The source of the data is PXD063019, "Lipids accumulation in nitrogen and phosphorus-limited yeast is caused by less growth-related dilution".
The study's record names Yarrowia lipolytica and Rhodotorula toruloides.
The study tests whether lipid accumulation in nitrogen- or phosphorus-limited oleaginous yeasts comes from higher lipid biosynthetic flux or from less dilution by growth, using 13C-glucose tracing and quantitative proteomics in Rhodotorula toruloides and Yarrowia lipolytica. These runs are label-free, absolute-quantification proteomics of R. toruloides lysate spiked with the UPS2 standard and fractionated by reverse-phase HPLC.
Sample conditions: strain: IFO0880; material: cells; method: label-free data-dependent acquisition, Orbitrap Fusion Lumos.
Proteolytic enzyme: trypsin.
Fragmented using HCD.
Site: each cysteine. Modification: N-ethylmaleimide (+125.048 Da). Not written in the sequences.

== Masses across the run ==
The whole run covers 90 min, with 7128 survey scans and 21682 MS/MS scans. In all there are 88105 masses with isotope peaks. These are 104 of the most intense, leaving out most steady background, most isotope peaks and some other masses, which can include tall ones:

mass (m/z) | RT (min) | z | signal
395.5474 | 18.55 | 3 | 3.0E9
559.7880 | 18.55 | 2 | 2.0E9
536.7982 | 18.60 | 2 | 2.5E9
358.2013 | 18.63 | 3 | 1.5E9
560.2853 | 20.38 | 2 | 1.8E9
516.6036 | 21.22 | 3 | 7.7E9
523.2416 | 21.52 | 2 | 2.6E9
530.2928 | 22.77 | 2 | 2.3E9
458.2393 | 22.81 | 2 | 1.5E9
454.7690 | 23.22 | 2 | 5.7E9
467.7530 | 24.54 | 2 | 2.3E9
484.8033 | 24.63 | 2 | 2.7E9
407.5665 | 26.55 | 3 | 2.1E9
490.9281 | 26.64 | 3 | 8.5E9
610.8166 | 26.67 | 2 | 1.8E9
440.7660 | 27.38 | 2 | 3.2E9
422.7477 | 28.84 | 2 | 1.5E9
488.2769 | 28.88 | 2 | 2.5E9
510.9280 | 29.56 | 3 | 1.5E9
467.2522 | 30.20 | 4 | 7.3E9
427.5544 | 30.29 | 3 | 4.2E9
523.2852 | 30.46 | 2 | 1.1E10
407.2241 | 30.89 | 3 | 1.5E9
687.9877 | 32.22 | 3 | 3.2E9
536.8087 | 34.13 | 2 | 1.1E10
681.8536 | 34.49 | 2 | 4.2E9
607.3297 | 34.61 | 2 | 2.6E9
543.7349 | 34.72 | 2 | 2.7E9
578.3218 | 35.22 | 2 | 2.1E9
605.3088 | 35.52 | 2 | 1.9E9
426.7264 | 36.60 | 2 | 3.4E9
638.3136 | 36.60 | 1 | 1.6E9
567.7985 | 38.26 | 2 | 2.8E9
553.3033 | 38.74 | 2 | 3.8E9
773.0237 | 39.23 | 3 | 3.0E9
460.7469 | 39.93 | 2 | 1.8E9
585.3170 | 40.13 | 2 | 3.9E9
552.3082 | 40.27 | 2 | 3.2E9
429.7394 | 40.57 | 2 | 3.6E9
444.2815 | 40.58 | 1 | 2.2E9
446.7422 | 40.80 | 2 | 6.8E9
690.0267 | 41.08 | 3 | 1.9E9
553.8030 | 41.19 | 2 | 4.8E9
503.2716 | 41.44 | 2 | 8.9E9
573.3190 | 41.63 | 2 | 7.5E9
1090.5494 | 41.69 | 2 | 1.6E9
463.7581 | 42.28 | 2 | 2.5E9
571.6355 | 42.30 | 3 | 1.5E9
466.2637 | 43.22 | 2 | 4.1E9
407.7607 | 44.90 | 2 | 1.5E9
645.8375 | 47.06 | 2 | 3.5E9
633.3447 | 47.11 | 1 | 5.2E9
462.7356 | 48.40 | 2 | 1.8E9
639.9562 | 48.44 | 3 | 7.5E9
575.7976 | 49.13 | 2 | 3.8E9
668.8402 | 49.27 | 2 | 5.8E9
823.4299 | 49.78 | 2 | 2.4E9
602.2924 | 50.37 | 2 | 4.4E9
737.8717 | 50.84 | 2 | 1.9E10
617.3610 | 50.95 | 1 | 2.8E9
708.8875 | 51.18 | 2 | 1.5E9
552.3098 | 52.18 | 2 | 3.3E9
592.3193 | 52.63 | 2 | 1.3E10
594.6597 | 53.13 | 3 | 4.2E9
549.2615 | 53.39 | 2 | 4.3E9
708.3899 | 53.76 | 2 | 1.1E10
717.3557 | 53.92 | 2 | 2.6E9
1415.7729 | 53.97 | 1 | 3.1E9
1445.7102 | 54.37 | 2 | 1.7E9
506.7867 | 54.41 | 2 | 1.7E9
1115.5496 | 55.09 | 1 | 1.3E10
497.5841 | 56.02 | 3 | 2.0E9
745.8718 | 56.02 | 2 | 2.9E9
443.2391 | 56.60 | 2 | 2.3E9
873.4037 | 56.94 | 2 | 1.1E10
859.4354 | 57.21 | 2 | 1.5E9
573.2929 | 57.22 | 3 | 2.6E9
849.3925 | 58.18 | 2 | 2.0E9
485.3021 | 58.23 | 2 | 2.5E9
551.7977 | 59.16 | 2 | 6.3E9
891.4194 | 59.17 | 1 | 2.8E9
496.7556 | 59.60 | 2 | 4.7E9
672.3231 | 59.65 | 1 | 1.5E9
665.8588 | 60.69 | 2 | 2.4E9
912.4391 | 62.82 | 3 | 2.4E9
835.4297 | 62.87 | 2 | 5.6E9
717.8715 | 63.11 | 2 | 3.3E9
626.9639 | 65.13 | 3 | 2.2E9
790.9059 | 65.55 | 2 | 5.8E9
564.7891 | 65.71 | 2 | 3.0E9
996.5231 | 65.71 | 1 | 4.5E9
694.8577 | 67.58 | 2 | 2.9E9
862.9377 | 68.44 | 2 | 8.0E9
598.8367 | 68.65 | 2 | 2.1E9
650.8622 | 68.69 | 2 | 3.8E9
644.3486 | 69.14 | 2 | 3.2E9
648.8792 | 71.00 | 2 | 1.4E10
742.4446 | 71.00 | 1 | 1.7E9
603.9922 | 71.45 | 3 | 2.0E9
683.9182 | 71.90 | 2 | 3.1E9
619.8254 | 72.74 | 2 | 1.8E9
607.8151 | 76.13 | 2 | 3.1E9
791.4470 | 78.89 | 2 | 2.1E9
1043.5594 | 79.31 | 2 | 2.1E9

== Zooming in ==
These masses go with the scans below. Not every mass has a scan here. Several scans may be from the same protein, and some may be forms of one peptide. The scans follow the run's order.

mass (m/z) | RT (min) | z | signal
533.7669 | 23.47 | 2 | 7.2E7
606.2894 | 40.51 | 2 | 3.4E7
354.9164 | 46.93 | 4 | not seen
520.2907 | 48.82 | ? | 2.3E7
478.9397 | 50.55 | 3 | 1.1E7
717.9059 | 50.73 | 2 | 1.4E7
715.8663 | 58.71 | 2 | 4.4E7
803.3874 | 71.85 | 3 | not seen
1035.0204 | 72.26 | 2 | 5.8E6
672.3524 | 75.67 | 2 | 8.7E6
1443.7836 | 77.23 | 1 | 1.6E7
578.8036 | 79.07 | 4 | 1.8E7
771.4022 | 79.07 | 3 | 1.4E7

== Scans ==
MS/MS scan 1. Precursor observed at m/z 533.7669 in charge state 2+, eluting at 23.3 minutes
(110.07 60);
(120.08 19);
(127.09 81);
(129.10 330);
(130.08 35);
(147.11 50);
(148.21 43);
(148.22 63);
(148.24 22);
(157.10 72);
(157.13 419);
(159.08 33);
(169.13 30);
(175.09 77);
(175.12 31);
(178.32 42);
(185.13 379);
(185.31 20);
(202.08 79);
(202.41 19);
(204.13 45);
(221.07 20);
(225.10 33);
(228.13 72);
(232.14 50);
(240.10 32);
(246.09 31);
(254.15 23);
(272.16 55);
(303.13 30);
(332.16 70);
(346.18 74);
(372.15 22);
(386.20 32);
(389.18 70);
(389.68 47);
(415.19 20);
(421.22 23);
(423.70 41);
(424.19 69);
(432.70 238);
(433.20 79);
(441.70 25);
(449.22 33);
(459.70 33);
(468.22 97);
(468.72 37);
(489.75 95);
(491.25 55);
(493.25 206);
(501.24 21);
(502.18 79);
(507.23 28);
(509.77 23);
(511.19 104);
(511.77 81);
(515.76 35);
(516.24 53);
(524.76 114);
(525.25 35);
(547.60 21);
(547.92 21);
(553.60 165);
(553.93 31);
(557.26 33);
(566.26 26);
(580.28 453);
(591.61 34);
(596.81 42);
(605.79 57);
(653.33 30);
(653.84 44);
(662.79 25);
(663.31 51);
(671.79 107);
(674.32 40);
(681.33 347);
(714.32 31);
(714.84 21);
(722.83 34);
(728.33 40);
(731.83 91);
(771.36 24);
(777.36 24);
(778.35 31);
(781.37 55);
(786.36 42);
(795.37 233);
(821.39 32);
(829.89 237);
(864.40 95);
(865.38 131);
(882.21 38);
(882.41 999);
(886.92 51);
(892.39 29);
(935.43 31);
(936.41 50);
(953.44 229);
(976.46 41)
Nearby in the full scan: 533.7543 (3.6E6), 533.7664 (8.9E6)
Proposed sequence: LASNTSFNGR
Posterior probability: 99%
Peak labels:
y8: 882.41
y5: 580.28
a2: 157.13
b2: 185.13
y6: 681.33
y8-H2O++: 432.70
y7: 795.37
y9: 953.44
y4: 493.25
y8-NH3: 865.38
precursor-H2O++: 524.76
y9-H2O++: 468.22
y8-H2O: 864.40
int(SN): 202.08
y8-NH3++: 433.20
y3: 346.18
y7-H2O++: 389.18
y6-H2O++: 332.16
b3: 272.16
y6-H2O: 663.31
y9-NH3: 936.41
y2: 232.14
y7-NH3++: 389.68
y9-NH3++: 468.72
precursor-NH3++: 525.25
int(AS): 159.08
b6-NH3: 557.26
b4: 386.20
y1: 175.12
y7-NH3: 778.35
y9-H2O: 935.43
int(SNT): 303.13
y8++: 441.70
y7-H2O: 777.36
b3-H2O: 254.15
F immonium: 120.08

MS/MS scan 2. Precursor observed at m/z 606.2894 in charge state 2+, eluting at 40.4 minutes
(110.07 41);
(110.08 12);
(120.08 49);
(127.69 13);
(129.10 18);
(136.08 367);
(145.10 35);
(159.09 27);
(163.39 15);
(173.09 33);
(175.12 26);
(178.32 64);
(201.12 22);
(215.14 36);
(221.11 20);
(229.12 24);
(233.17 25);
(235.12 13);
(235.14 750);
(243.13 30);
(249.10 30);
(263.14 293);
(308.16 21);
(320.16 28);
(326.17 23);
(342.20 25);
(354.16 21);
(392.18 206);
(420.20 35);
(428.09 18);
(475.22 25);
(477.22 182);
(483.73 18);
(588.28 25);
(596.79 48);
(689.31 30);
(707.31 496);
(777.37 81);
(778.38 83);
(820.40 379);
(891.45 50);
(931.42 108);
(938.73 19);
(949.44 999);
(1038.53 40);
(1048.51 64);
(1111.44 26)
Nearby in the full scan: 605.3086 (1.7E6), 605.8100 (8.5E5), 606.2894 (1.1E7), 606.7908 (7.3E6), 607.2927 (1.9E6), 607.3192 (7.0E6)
Proposed sequence: YVELTEGGGMR
Posterior probability: 99%
Peak labels:
y9: 949.44
a2: 235.14
y7: 707.31
y8: 820.40
Y immonium: 136.08
b2: 263.14
b3: 392.18
y5: 477.22
y9-H2O: 931.42
y10: 1048.51
int(LT): 215.14
y4: 420.20
int(EL): 243.13
y1: 175.12
y9++: 475.22
int(VEL): 342.20
int(VE): 229.12
int(VE-CO): 201.12
y7++: 354.16

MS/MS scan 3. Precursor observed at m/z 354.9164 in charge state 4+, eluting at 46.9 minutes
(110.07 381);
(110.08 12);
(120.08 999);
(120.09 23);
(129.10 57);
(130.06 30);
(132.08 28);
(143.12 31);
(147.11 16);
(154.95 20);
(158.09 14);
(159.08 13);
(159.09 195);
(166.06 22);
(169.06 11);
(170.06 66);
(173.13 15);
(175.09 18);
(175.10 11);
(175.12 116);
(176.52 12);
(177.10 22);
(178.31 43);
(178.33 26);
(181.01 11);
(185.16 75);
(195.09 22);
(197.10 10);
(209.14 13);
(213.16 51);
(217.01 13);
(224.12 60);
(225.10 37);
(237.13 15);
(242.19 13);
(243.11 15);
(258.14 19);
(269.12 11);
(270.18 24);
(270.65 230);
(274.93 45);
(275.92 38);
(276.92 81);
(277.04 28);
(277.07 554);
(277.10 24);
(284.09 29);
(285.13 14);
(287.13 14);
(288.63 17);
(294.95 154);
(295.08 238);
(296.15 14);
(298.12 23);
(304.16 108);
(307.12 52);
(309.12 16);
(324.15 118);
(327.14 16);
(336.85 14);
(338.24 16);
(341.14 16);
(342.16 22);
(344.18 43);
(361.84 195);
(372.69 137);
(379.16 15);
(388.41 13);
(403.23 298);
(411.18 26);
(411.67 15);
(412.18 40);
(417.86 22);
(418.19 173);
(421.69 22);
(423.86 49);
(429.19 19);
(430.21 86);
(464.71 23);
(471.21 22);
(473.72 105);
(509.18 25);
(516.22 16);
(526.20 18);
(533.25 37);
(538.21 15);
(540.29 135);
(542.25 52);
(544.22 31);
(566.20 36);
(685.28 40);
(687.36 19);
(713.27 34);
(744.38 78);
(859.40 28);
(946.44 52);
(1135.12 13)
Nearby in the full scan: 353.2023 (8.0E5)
Proposed sequence: unidentified

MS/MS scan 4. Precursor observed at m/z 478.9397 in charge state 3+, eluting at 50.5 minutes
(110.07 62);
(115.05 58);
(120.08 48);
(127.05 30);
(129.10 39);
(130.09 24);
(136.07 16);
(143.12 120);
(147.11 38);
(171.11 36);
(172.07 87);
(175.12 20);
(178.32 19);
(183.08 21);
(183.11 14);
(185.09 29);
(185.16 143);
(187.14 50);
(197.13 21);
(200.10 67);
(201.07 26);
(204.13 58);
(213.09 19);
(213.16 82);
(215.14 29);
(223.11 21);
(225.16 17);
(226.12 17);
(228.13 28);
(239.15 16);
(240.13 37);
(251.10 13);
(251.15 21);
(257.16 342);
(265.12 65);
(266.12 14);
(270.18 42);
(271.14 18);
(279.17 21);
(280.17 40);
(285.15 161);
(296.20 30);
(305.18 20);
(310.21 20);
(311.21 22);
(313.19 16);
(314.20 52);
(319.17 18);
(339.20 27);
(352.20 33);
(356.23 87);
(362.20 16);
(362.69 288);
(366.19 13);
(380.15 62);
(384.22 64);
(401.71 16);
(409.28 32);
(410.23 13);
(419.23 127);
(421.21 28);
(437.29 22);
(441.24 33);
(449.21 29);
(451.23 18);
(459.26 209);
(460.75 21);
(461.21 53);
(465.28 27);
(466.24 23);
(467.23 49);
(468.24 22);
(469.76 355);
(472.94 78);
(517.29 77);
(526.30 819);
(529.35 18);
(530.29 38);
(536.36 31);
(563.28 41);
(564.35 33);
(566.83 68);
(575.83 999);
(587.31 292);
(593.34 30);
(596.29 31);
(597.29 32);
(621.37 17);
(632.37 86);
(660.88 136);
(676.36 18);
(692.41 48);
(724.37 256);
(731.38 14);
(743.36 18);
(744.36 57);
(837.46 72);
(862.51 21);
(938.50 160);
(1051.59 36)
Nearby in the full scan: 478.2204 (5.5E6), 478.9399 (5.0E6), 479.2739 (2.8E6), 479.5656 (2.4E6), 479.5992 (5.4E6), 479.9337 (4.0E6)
Proposed sequence: GGGLVITLHGAPGTGK
Posterior probability: 99%
Peak labels:
y12++: 575.83
y11++: 526.30
y10++: 469.76
a4: 257.16
y7: 587.31
y8++: 362.69
y8: 724.37
y5: 459.26
b4: 285.15
y10: 938.50
int(LV-CO): 185.16
y14++: 660.88
y9++: 419.23
int(GL-CO): 143.12
b3: 172.07
a5: 356.23
y13++: 632.37
int(LV): 213.16
precursor-H2O+++: 472.94
y11-H2O++: 517.29
y9: 837.46
y12-H2O++: 566.83
b5: 384.22
H immonium: 110.07
b2: 115.05
y2: 204.13
int(IT-CO): 187.14
int(GLV): 270.18
y1-H2O: 129.10
y6: 530.29
y1: 147.11
int(GL): 171.11
y11: 1051.59
int(TLH): 352.20
y5-H2O: 441.24
int(IT): 215.14
int(GGL): 228.13
int(ITLH): 465.28
y1-NH3: 130.09
int(IT-H2O): 197.13
y10-H2O++: 460.75
int(LH): 251.15
y3: 305.18
int(GAP): 226.12
y4: 362.20
int(HGA): 266.12
y9-H2O++: 410.23

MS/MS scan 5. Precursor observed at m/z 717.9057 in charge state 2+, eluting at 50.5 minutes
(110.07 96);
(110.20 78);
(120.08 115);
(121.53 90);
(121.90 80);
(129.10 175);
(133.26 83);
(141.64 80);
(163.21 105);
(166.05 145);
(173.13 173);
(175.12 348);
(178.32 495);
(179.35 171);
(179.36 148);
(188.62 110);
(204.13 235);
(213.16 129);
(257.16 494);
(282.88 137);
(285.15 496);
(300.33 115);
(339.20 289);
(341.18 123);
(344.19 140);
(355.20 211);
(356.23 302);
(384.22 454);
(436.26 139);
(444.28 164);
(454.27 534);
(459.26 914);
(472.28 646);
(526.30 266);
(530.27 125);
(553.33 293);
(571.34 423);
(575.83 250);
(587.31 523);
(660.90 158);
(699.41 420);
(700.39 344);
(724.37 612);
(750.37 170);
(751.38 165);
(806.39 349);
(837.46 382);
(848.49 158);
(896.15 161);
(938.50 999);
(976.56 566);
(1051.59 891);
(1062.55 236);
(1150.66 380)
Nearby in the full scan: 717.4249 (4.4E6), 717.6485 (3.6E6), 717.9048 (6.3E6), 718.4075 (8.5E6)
The same neutral mass as scan 4, at another charge and at about the same time. The peaks in common include scan 4's y5, y7, y8, y9, y10, y11, y11++ and y12++.
Proposed sequence: GGGLVITLHGAPGTGK
Posterior probability: 99%
Peak labels:
y10: 938.50
y5: 459.26
y11: 1051.59
y8: 724.37
b11: 976.56
y7: 587.31
b4: 285.15
a4: 257.16
b5: 384.22
y9: 837.46
y12: 1150.66
a5: 356.23
y11++: 526.30
y12++: 575.83
y2: 204.13
y1-H2O: 129.10
b9: 848.49
y4-H2O: 344.19
int(LV): 213.16
H immonium: 110.07

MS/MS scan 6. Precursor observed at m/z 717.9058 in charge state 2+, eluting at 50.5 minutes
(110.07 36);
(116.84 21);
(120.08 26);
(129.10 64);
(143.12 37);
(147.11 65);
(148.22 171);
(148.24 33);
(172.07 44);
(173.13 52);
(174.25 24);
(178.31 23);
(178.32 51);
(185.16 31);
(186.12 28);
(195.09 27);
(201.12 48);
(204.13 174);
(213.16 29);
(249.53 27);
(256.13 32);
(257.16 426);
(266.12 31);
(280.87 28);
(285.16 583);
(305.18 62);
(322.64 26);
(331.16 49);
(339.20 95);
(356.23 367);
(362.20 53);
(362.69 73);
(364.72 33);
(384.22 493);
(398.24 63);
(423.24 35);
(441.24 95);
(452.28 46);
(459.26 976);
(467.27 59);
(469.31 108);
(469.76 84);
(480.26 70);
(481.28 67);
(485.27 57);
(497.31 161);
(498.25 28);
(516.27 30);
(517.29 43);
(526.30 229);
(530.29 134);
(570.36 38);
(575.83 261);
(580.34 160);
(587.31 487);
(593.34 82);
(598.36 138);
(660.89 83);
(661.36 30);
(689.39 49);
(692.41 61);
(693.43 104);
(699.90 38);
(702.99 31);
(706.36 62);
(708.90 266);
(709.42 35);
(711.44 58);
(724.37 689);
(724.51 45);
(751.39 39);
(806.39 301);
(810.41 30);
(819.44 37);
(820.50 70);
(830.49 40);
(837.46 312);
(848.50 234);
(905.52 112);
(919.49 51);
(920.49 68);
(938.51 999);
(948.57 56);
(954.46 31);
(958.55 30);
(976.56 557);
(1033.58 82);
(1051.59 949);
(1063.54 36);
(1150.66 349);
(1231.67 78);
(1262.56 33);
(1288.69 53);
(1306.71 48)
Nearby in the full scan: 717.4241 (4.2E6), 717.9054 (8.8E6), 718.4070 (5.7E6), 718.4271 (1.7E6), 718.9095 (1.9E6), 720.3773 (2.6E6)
The same precursor as scan 5 and at about the same time. Shared peaks include that scan's y7, y8, y9, y10, y11, y11++, y12 and y12++.
Proposed sequence: GGGLVITLHGAPGTGK
Posterior probability: 99%
Peak labels:
y10: 938.51
y5: 459.26
y11: 1051.59
y8: 724.37
b4: 285.16
b11: 976.56
b5: 384.22
y7: 587.31
a4: 257.16
a5: 356.23
y12: 1150.66
y9: 837.46
precursor-H2O++: 708.90
y12++: 575.83
b9: 848.50
y11++: 526.30
y2: 204.13
b6: 497.31
b7-H2O: 580.34
b7: 598.36
y6: 530.29
b10: 905.52
a6: 469.31
b8-H2O: 693.43
y5-H2O: 441.24
y10++: 469.76
y14++: 660.89
y11-H2O: 1033.58
b14: 1231.67
y8++: 362.69
a9: 820.50
y10-H2O: 920.49
y1: 147.11
y1-H2O: 129.10
y3: 305.18
y8-H2O: 706.36
b8: 711.44
a11: 948.57
y4: 362.20
b15: 1288.69
y15++: 689.39
b3: 172.07
y11-H2O++: 517.29
b9-H2O: 830.49
a7: 570.36
y9-H2O: 819.44
H immonium: 110.07
int(LV-CO): 185.16
int(HGA): 266.12
b11-H2O: 958.55
int(LV): 213.16
y2-H2O: 186.12
int(HG): 195.09

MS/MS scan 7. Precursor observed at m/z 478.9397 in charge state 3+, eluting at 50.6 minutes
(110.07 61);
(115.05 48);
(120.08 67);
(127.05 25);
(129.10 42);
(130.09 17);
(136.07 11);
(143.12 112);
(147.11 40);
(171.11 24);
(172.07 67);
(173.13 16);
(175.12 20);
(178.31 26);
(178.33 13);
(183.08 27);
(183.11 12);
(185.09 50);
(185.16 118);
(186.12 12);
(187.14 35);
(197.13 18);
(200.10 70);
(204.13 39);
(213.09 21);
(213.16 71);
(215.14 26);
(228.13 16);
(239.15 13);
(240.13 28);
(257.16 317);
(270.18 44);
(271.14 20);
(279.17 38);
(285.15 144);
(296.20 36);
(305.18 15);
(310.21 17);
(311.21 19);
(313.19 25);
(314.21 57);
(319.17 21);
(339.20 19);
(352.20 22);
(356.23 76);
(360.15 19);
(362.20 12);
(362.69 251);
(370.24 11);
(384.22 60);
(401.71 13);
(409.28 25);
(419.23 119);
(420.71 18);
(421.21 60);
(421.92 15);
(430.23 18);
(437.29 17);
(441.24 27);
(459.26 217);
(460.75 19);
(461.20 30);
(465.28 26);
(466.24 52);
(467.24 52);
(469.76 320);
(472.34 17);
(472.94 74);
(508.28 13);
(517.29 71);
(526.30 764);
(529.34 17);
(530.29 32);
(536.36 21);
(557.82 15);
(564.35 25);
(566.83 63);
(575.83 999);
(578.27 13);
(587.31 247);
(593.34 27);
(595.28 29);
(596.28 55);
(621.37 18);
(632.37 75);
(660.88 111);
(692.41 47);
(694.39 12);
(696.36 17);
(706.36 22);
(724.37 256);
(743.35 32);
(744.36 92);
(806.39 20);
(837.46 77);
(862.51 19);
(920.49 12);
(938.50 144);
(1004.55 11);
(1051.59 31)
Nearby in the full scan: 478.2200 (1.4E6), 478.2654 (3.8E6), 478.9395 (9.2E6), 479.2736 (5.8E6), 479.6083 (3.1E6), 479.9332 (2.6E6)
Same precursor as scan 4 and at about the same time. Shared peaks include scan 4's y9++, y10, y10++, y11, y11++, y12++, y13++ and y14++.
Proposed sequence: GGGLVITLHGAPGTGK
Posterior probability: 99%
Peak labels:
y12++: 575.83
y11++: 526.30
y10++: 469.76
a4: 257.16
y8: 724.37
y8++: 362.69
y7: 587.31
y5: 459.26
b4: 285.15
y10: 938.50
y9++: 419.23
int(LV-CO): 185.16
int(GL-CO): 143.12
y14++: 660.88
y9: 837.46
a5: 356.23
y13++: 632.37
precursor-H2O+++: 472.94
y11-H2O++: 517.29
int(LV): 213.16
b3: 172.07
y12-H2O++: 566.83
H immonium: 110.07
b5: 384.22
int(VIT): 314.21
b2: 115.05
int(GLV): 270.18
y1-H2O: 129.10
y1: 147.11
y2: 204.13
int(VIT-H2O): 296.20
int(IT-CO): 187.14
y6: 530.29
y11: 1051.59
y5-H2O: 441.24
int(ITLH): 465.28
int(IT): 215.14
int(GL): 171.11
int(TLH): 352.20
y8-H2O: 706.36
y10-H2O++: 460.75
int(IT-H2O): 197.13
y1-NH3: 130.09
int(GGL): 228.13
y3: 305.18
y13+++: 421.92
y2-H2O: 186.12
y4: 362.20
y10-H2O: 920.49
Probably co-isolated: DPFEFGSR (2+, m/z 477.72): y1 175.12, b2 213.09, y3 319.17, b3 360.15, y4 466.24, y5 595.28

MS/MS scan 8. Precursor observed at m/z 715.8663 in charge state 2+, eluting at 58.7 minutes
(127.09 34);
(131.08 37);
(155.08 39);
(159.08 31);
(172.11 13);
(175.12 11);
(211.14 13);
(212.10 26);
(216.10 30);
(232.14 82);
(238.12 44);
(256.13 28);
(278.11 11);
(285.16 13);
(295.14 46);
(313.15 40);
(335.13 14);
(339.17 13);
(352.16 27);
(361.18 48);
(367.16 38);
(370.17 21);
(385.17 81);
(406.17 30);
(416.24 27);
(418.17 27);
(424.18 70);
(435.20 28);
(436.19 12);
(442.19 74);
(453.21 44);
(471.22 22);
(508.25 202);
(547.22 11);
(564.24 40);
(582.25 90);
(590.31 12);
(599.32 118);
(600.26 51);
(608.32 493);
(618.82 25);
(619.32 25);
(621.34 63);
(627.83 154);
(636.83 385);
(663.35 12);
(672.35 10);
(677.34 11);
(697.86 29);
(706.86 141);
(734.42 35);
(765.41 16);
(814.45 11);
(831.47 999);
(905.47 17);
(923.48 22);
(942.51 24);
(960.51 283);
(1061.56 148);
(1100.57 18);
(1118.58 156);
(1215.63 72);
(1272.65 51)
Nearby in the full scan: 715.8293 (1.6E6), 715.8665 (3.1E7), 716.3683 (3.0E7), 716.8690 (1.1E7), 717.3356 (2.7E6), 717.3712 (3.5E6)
Proposed sequence: SAGPGTEPLIFEGR
Posterior probability: 50%
Alternatives: SAGPGTEPIIFEGR (50%)
The I/L forms fit the peaks equally well.
Peak labels for the first candidate:
y7: 831.47
y11++: 608.32
y12++: 636.83
y8: 960.51
y4: 508.25
y10: 1118.58
y12-H2O++: 627.83
y9: 1061.56
precursor-H2O++: 706.86
y11-H2O++: 599.32
b7-H2O: 582.25
y2: 232.14
int(PGTE): 385.17
y11: 1215.63
y5: 621.34
b7: 600.26
y12: 1272.65
y3: 361.18
b4-H2O: 295.14
int(PGT-H2O): 238.12
b6-H2O: 453.21
b4: 313.15
int(GP): 155.08
a2: 131.08
y6: 734.42
int(GP-CO): 127.09
b2: 159.08
b3: 216.10
int(PGT): 256.13
b5-H2O: 352.16
y7++: 416.24
int(GPG): 212.10
y8-H2O: 942.51
b10: 923.48
b6: 471.22
b5: 370.17
y10-H2O: 1100.57
b10-H2O: 905.47
int(PL): 211.14
a4: 285.16
y13-H2O++: 663.35
y7-NH3: 814.45
y1: 175.12
y13++: 672.35

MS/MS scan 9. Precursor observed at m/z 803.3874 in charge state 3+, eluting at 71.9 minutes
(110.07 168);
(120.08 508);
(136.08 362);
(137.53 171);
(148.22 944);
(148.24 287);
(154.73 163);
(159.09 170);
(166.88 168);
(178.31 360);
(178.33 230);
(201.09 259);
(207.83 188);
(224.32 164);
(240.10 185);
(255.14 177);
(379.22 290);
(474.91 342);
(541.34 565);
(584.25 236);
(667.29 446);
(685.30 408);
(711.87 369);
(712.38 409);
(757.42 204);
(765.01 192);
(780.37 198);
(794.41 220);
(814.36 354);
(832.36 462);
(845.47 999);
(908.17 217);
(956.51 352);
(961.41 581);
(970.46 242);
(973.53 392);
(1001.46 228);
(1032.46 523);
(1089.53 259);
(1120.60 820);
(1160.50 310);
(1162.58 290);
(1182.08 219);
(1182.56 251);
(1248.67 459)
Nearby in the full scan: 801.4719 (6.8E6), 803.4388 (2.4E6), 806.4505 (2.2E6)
Proposed sequence: DHSMLTFEAQQFQGTNAIIEK
Posterior probability: 90%
Peak labels:
y8: 845.47
y10: 1120.60
b8: 961.41
b9: 1032.46
F immonium: 120.08
b7: 832.36
y11: 1248.67
b6-H2O: 667.29
b6: 685.30
y9: 973.53
b7-H2O: 814.36
y9-NH3: 956.51
b10: 1160.50
int(EA): 201.09
b5: 584.25
b18-H2O++: 1001.46
H immonium: 110.07

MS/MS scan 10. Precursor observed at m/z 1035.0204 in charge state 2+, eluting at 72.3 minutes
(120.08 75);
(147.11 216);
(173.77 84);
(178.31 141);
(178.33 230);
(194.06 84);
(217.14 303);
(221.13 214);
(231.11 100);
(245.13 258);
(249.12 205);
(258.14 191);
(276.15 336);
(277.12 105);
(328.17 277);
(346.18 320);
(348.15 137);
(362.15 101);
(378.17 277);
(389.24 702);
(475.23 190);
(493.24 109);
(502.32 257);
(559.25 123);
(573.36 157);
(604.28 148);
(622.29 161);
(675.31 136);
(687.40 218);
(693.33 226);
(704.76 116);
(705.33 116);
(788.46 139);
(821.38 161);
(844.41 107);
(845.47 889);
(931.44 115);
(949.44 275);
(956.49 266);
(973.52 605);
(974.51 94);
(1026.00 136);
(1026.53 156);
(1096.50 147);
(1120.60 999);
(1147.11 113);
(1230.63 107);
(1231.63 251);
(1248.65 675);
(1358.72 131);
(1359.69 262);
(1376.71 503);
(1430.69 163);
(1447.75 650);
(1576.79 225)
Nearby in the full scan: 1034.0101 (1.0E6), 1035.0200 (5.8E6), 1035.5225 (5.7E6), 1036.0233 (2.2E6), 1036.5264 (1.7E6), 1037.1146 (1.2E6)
Relative to scan 9, the neutral mass is about 339.11 Da lighter. Shared peaks include that scan's y8, y9, y10 and y11. Moved by the same mass: that scan's b5 to 245.13 (b2 here), b7 to 493.24 (b4 here), b8 to 622.29 (b5 here), b10 to 821.38 (b7 here).
Proposed sequence: MLTFEAQQFQGTNAIIEK
Posterior probability: 99%
Peak labels:
y10: 1120.60
y8: 845.47
y3: 389.24
y11: 1248.65
y13: 1447.75
y9: 973.52
y12: 1376.71
y2: 276.15
b3: 346.18
a2: 217.14
b3-H2O: 328.17
int(TFE): 378.17
b8: 949.44
y9-NH3: 956.49
y12-NH3: 1359.69
b2: 245.13
y4: 502.32
y11-NH3: 1231.63
b6: 693.33
y14: 1576.79
y6: 687.40
y1: 147.11
int(TF-CO): 221.13
int(TF): 249.12
y2-H2O: 258.14
b4-H2O: 475.23
b7: 821.38
b5: 622.29
y5: 573.36
b5-H2O: 604.28
b9: 1096.50
y7: 788.46
b6-H2O: 675.31
y12-H2O: 1358.72
b8-H2O: 931.44
b4: 493.24
y11-H2O: 1230.63
int(FE): 277.12
int(TF-H2O): 231.11
F immonium: 120.08

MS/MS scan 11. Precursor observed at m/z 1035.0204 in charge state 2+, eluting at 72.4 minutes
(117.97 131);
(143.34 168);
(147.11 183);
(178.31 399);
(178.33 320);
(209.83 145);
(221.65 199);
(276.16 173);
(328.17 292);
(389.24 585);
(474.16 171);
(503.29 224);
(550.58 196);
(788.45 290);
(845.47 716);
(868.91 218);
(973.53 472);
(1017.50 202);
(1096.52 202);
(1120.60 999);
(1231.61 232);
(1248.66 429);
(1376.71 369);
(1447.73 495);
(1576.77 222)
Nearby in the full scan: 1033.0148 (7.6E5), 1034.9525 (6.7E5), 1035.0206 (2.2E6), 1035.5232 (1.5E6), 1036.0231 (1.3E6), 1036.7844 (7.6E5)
Same precursor as scan 10 and at about the same time. Recurring here: that scan's y2, y3, y7, y8, y9, y10, y11 and y12.
Proposed sequence: MLTFEAQQFQGTNAIIEK
Posterior probability: 99%
Peak labels:
y10: 1120.60
y8: 845.47
y3: 389.24
y9: 973.53
y11: 1248.66
y12: 1376.71
b3-H2O: 328.17
y7: 788.45
b9: 1096.52
y1: 147.11
y2: 276.16

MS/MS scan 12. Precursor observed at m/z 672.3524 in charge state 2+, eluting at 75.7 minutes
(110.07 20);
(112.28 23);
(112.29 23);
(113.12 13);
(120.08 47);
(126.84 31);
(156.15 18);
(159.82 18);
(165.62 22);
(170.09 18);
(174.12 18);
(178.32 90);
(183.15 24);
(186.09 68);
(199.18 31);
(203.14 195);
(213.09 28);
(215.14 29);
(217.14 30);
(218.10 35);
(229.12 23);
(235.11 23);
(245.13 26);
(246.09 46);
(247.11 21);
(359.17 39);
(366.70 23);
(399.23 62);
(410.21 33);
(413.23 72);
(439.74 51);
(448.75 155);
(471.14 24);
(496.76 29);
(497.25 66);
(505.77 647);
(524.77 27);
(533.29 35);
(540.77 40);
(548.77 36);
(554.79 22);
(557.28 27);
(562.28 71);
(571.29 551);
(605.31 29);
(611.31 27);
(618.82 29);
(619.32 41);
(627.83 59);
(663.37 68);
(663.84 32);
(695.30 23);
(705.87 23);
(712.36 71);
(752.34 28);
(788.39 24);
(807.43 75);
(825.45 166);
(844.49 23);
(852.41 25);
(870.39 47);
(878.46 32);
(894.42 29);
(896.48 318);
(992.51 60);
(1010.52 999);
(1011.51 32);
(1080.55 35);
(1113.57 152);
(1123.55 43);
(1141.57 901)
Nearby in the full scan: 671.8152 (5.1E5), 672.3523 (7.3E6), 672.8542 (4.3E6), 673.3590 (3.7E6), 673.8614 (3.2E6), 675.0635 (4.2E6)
Proposed sequence: ELRPDTLANMLA
Posterior probability: 99%
Peak labels:
b9: 1010.52
b10: 1141.57
b9++: 505.77
b10++: 571.29
b8: 896.48
y2: 203.14
b7: 825.45
b8++: 448.75
a10: 1113.57
b7-H2O: 807.43
b7++: 413.23
b6: 712.36
b10-H2O++: 562.28
int(AN): 186.09
b9-NH3++: 497.25
b3: 399.23
b9-H2O: 992.51
b11++: 627.83
b8-H2O++: 439.74
int(NM): 246.09
b10-H2O: 1123.55
b11-H2O++ isotope: 619.32
int(NML): 359.17
int(NM-CO): 218.10
b8-H2O: 878.46
precursor-NH3++: 663.84
int(ML-CO): 217.14
a2: 215.14
b11-H2O++: 618.82
b9-H2O++: 496.76
int(PD): 213.09
b5: 611.31
int(ML): 245.13

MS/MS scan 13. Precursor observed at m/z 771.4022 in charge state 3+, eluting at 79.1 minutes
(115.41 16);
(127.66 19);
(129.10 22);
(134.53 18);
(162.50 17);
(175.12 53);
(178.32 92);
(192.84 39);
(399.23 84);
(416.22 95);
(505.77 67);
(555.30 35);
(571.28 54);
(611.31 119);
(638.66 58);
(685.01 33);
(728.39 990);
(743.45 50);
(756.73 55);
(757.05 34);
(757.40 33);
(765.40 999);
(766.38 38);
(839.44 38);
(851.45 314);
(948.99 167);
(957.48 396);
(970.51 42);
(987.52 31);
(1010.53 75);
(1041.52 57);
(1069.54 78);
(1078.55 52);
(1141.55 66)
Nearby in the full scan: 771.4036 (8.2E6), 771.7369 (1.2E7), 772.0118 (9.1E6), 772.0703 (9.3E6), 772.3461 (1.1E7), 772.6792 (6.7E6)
Against scan 12, this peptide measures about 968.49 Da heavier. Shared peaks include that scan's b3, b5, b9, b9++, b10 and b10++.
Proposed sequence: ELRPDTLANMLAMANVRPGSR
Posterior probability: 90%
Peak labels:
precursor-H2O+++: 765.40
y20+++: 728.39
y18++: 957.48
y16++: 851.45
b17++: 948.99
b5: 611.31
y4: 416.22
b3: 399.23
b20++: 1069.54
b9: 1010.53
b9++: 505.77
b10: 1141.55
y18+++: 638.66
y10-NH3: 1041.52
b10++: 571.28
y1: 175.12
y8-NH3: 839.44
y5-NH3: 555.30
y9: 987.52

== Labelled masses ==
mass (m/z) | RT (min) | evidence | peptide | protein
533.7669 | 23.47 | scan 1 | LASNTSFNGR | BY PROTMAP: gi|472580465|gb|EMS18265.1| AAA family ATPase [Rhodosporidium toruloides NP11] gi|647395116|emb|CDR36309.1| RHTO0S02e00122g1_1 [Rhodosporidium toruloides] (A0A0K3CRX6)
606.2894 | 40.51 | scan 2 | YVELTEGGGMR | BY PROTMAP: gi|472580465|gb|EMS18265.1| AAA family ATPase [Rhodosporidium toruloides NP11] gi|647395116|emb|CDR36309.1| RHTO0S02e00122g1_1 [Rhodosporidium toruloides] (A0A0K3CRX6)
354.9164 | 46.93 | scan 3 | unlabelled | -
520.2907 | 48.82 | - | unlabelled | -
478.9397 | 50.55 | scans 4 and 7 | GGGLVITLHGAPGTGK | BY PROTMAP: gi|472580465|gb|EMS18265.1| AAA family ATPase [Rhodosporidium toruloides NP11] gi|647395116|emb|CDR36309.1| RHTO0S02e00122g1_1 [Rhodosporidium toruloides] (A0A0K3CRX6)
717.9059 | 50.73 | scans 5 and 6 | GGGLVITLHGAPGTGK | BY PROTMAP: gi|472580465|gb|EMS18265.1| AAA family ATPase [Rhodosporidium toruloides NP11] gi|647395116|emb|CDR36309.1| RHTO0S02e00122g1_1 [Rhodosporidium toruloides] (A0A0K3CRX6)
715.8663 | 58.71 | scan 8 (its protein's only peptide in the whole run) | SAGPGTEPLIFEGR (I or L uncertain) | Inosine triphosphate pyrophosphatase (A0A0K3CDU4) (rests on one peptide)
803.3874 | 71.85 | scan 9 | DHSMLTFEAQQFQGTNAIIEK | Nuclear transport factor 2 (A0A061B070)
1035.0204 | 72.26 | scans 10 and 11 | MLTFEAQQFQGTNAIIEK | Nuclear transport factor 2 (A0A061B070)
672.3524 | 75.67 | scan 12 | ELRPDTLANMLA | tRNA (adenine(58)-N(1))-methyltransferase non-catalytic subunit TRM6 (A0A0K3C818)
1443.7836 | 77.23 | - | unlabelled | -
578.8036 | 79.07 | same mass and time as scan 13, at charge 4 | ELRPDTLANMLAMANVRPGSR | tRNA (adenine(58)-N(1))-methyltransferase non-catalytic subunit TRM6 (A0A0K3C818)
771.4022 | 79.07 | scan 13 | ELRPDTLANMLAMANVRPGSR | tRNA (adenine(58)-N(1))-methyltransferase non-catalytic subunit TRM6 (A0A0K3C818)

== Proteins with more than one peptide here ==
- Scans 1, 2, 4, 5, 6 and 7: 3 peptides of BY PROTMAP: gi|472580465|gb|EMS18265.1| AAA family ATPase [Rhodosporidium toruloides NP11] gi|647395116|emb|CDR36309.1| RHTO0S02e00122g1_1 [Rhodosporidium toruloides] (FGENESH: predicted gene_17.206, A0A0K3CRX6). These scans cover residues 393-403, 586-601 and 774-783 of its 846 residues.
- Scans 9, 10 and 11: 2 peptides of Nuclear transport factor 2 (FGENESH: predicted gene_7.145, A0A061B070). These scans cover residues 32-52 of its 124 residues.
- Scans 12 and 13: 2 peptides of tRNA (adenine(58)-N(1))-methyltransferase non-catalytic subunit TRM6 (FGENESH: predicted gene_1.501, A0A0K3C818). These scans cover residues 205-225 of its 537 residues.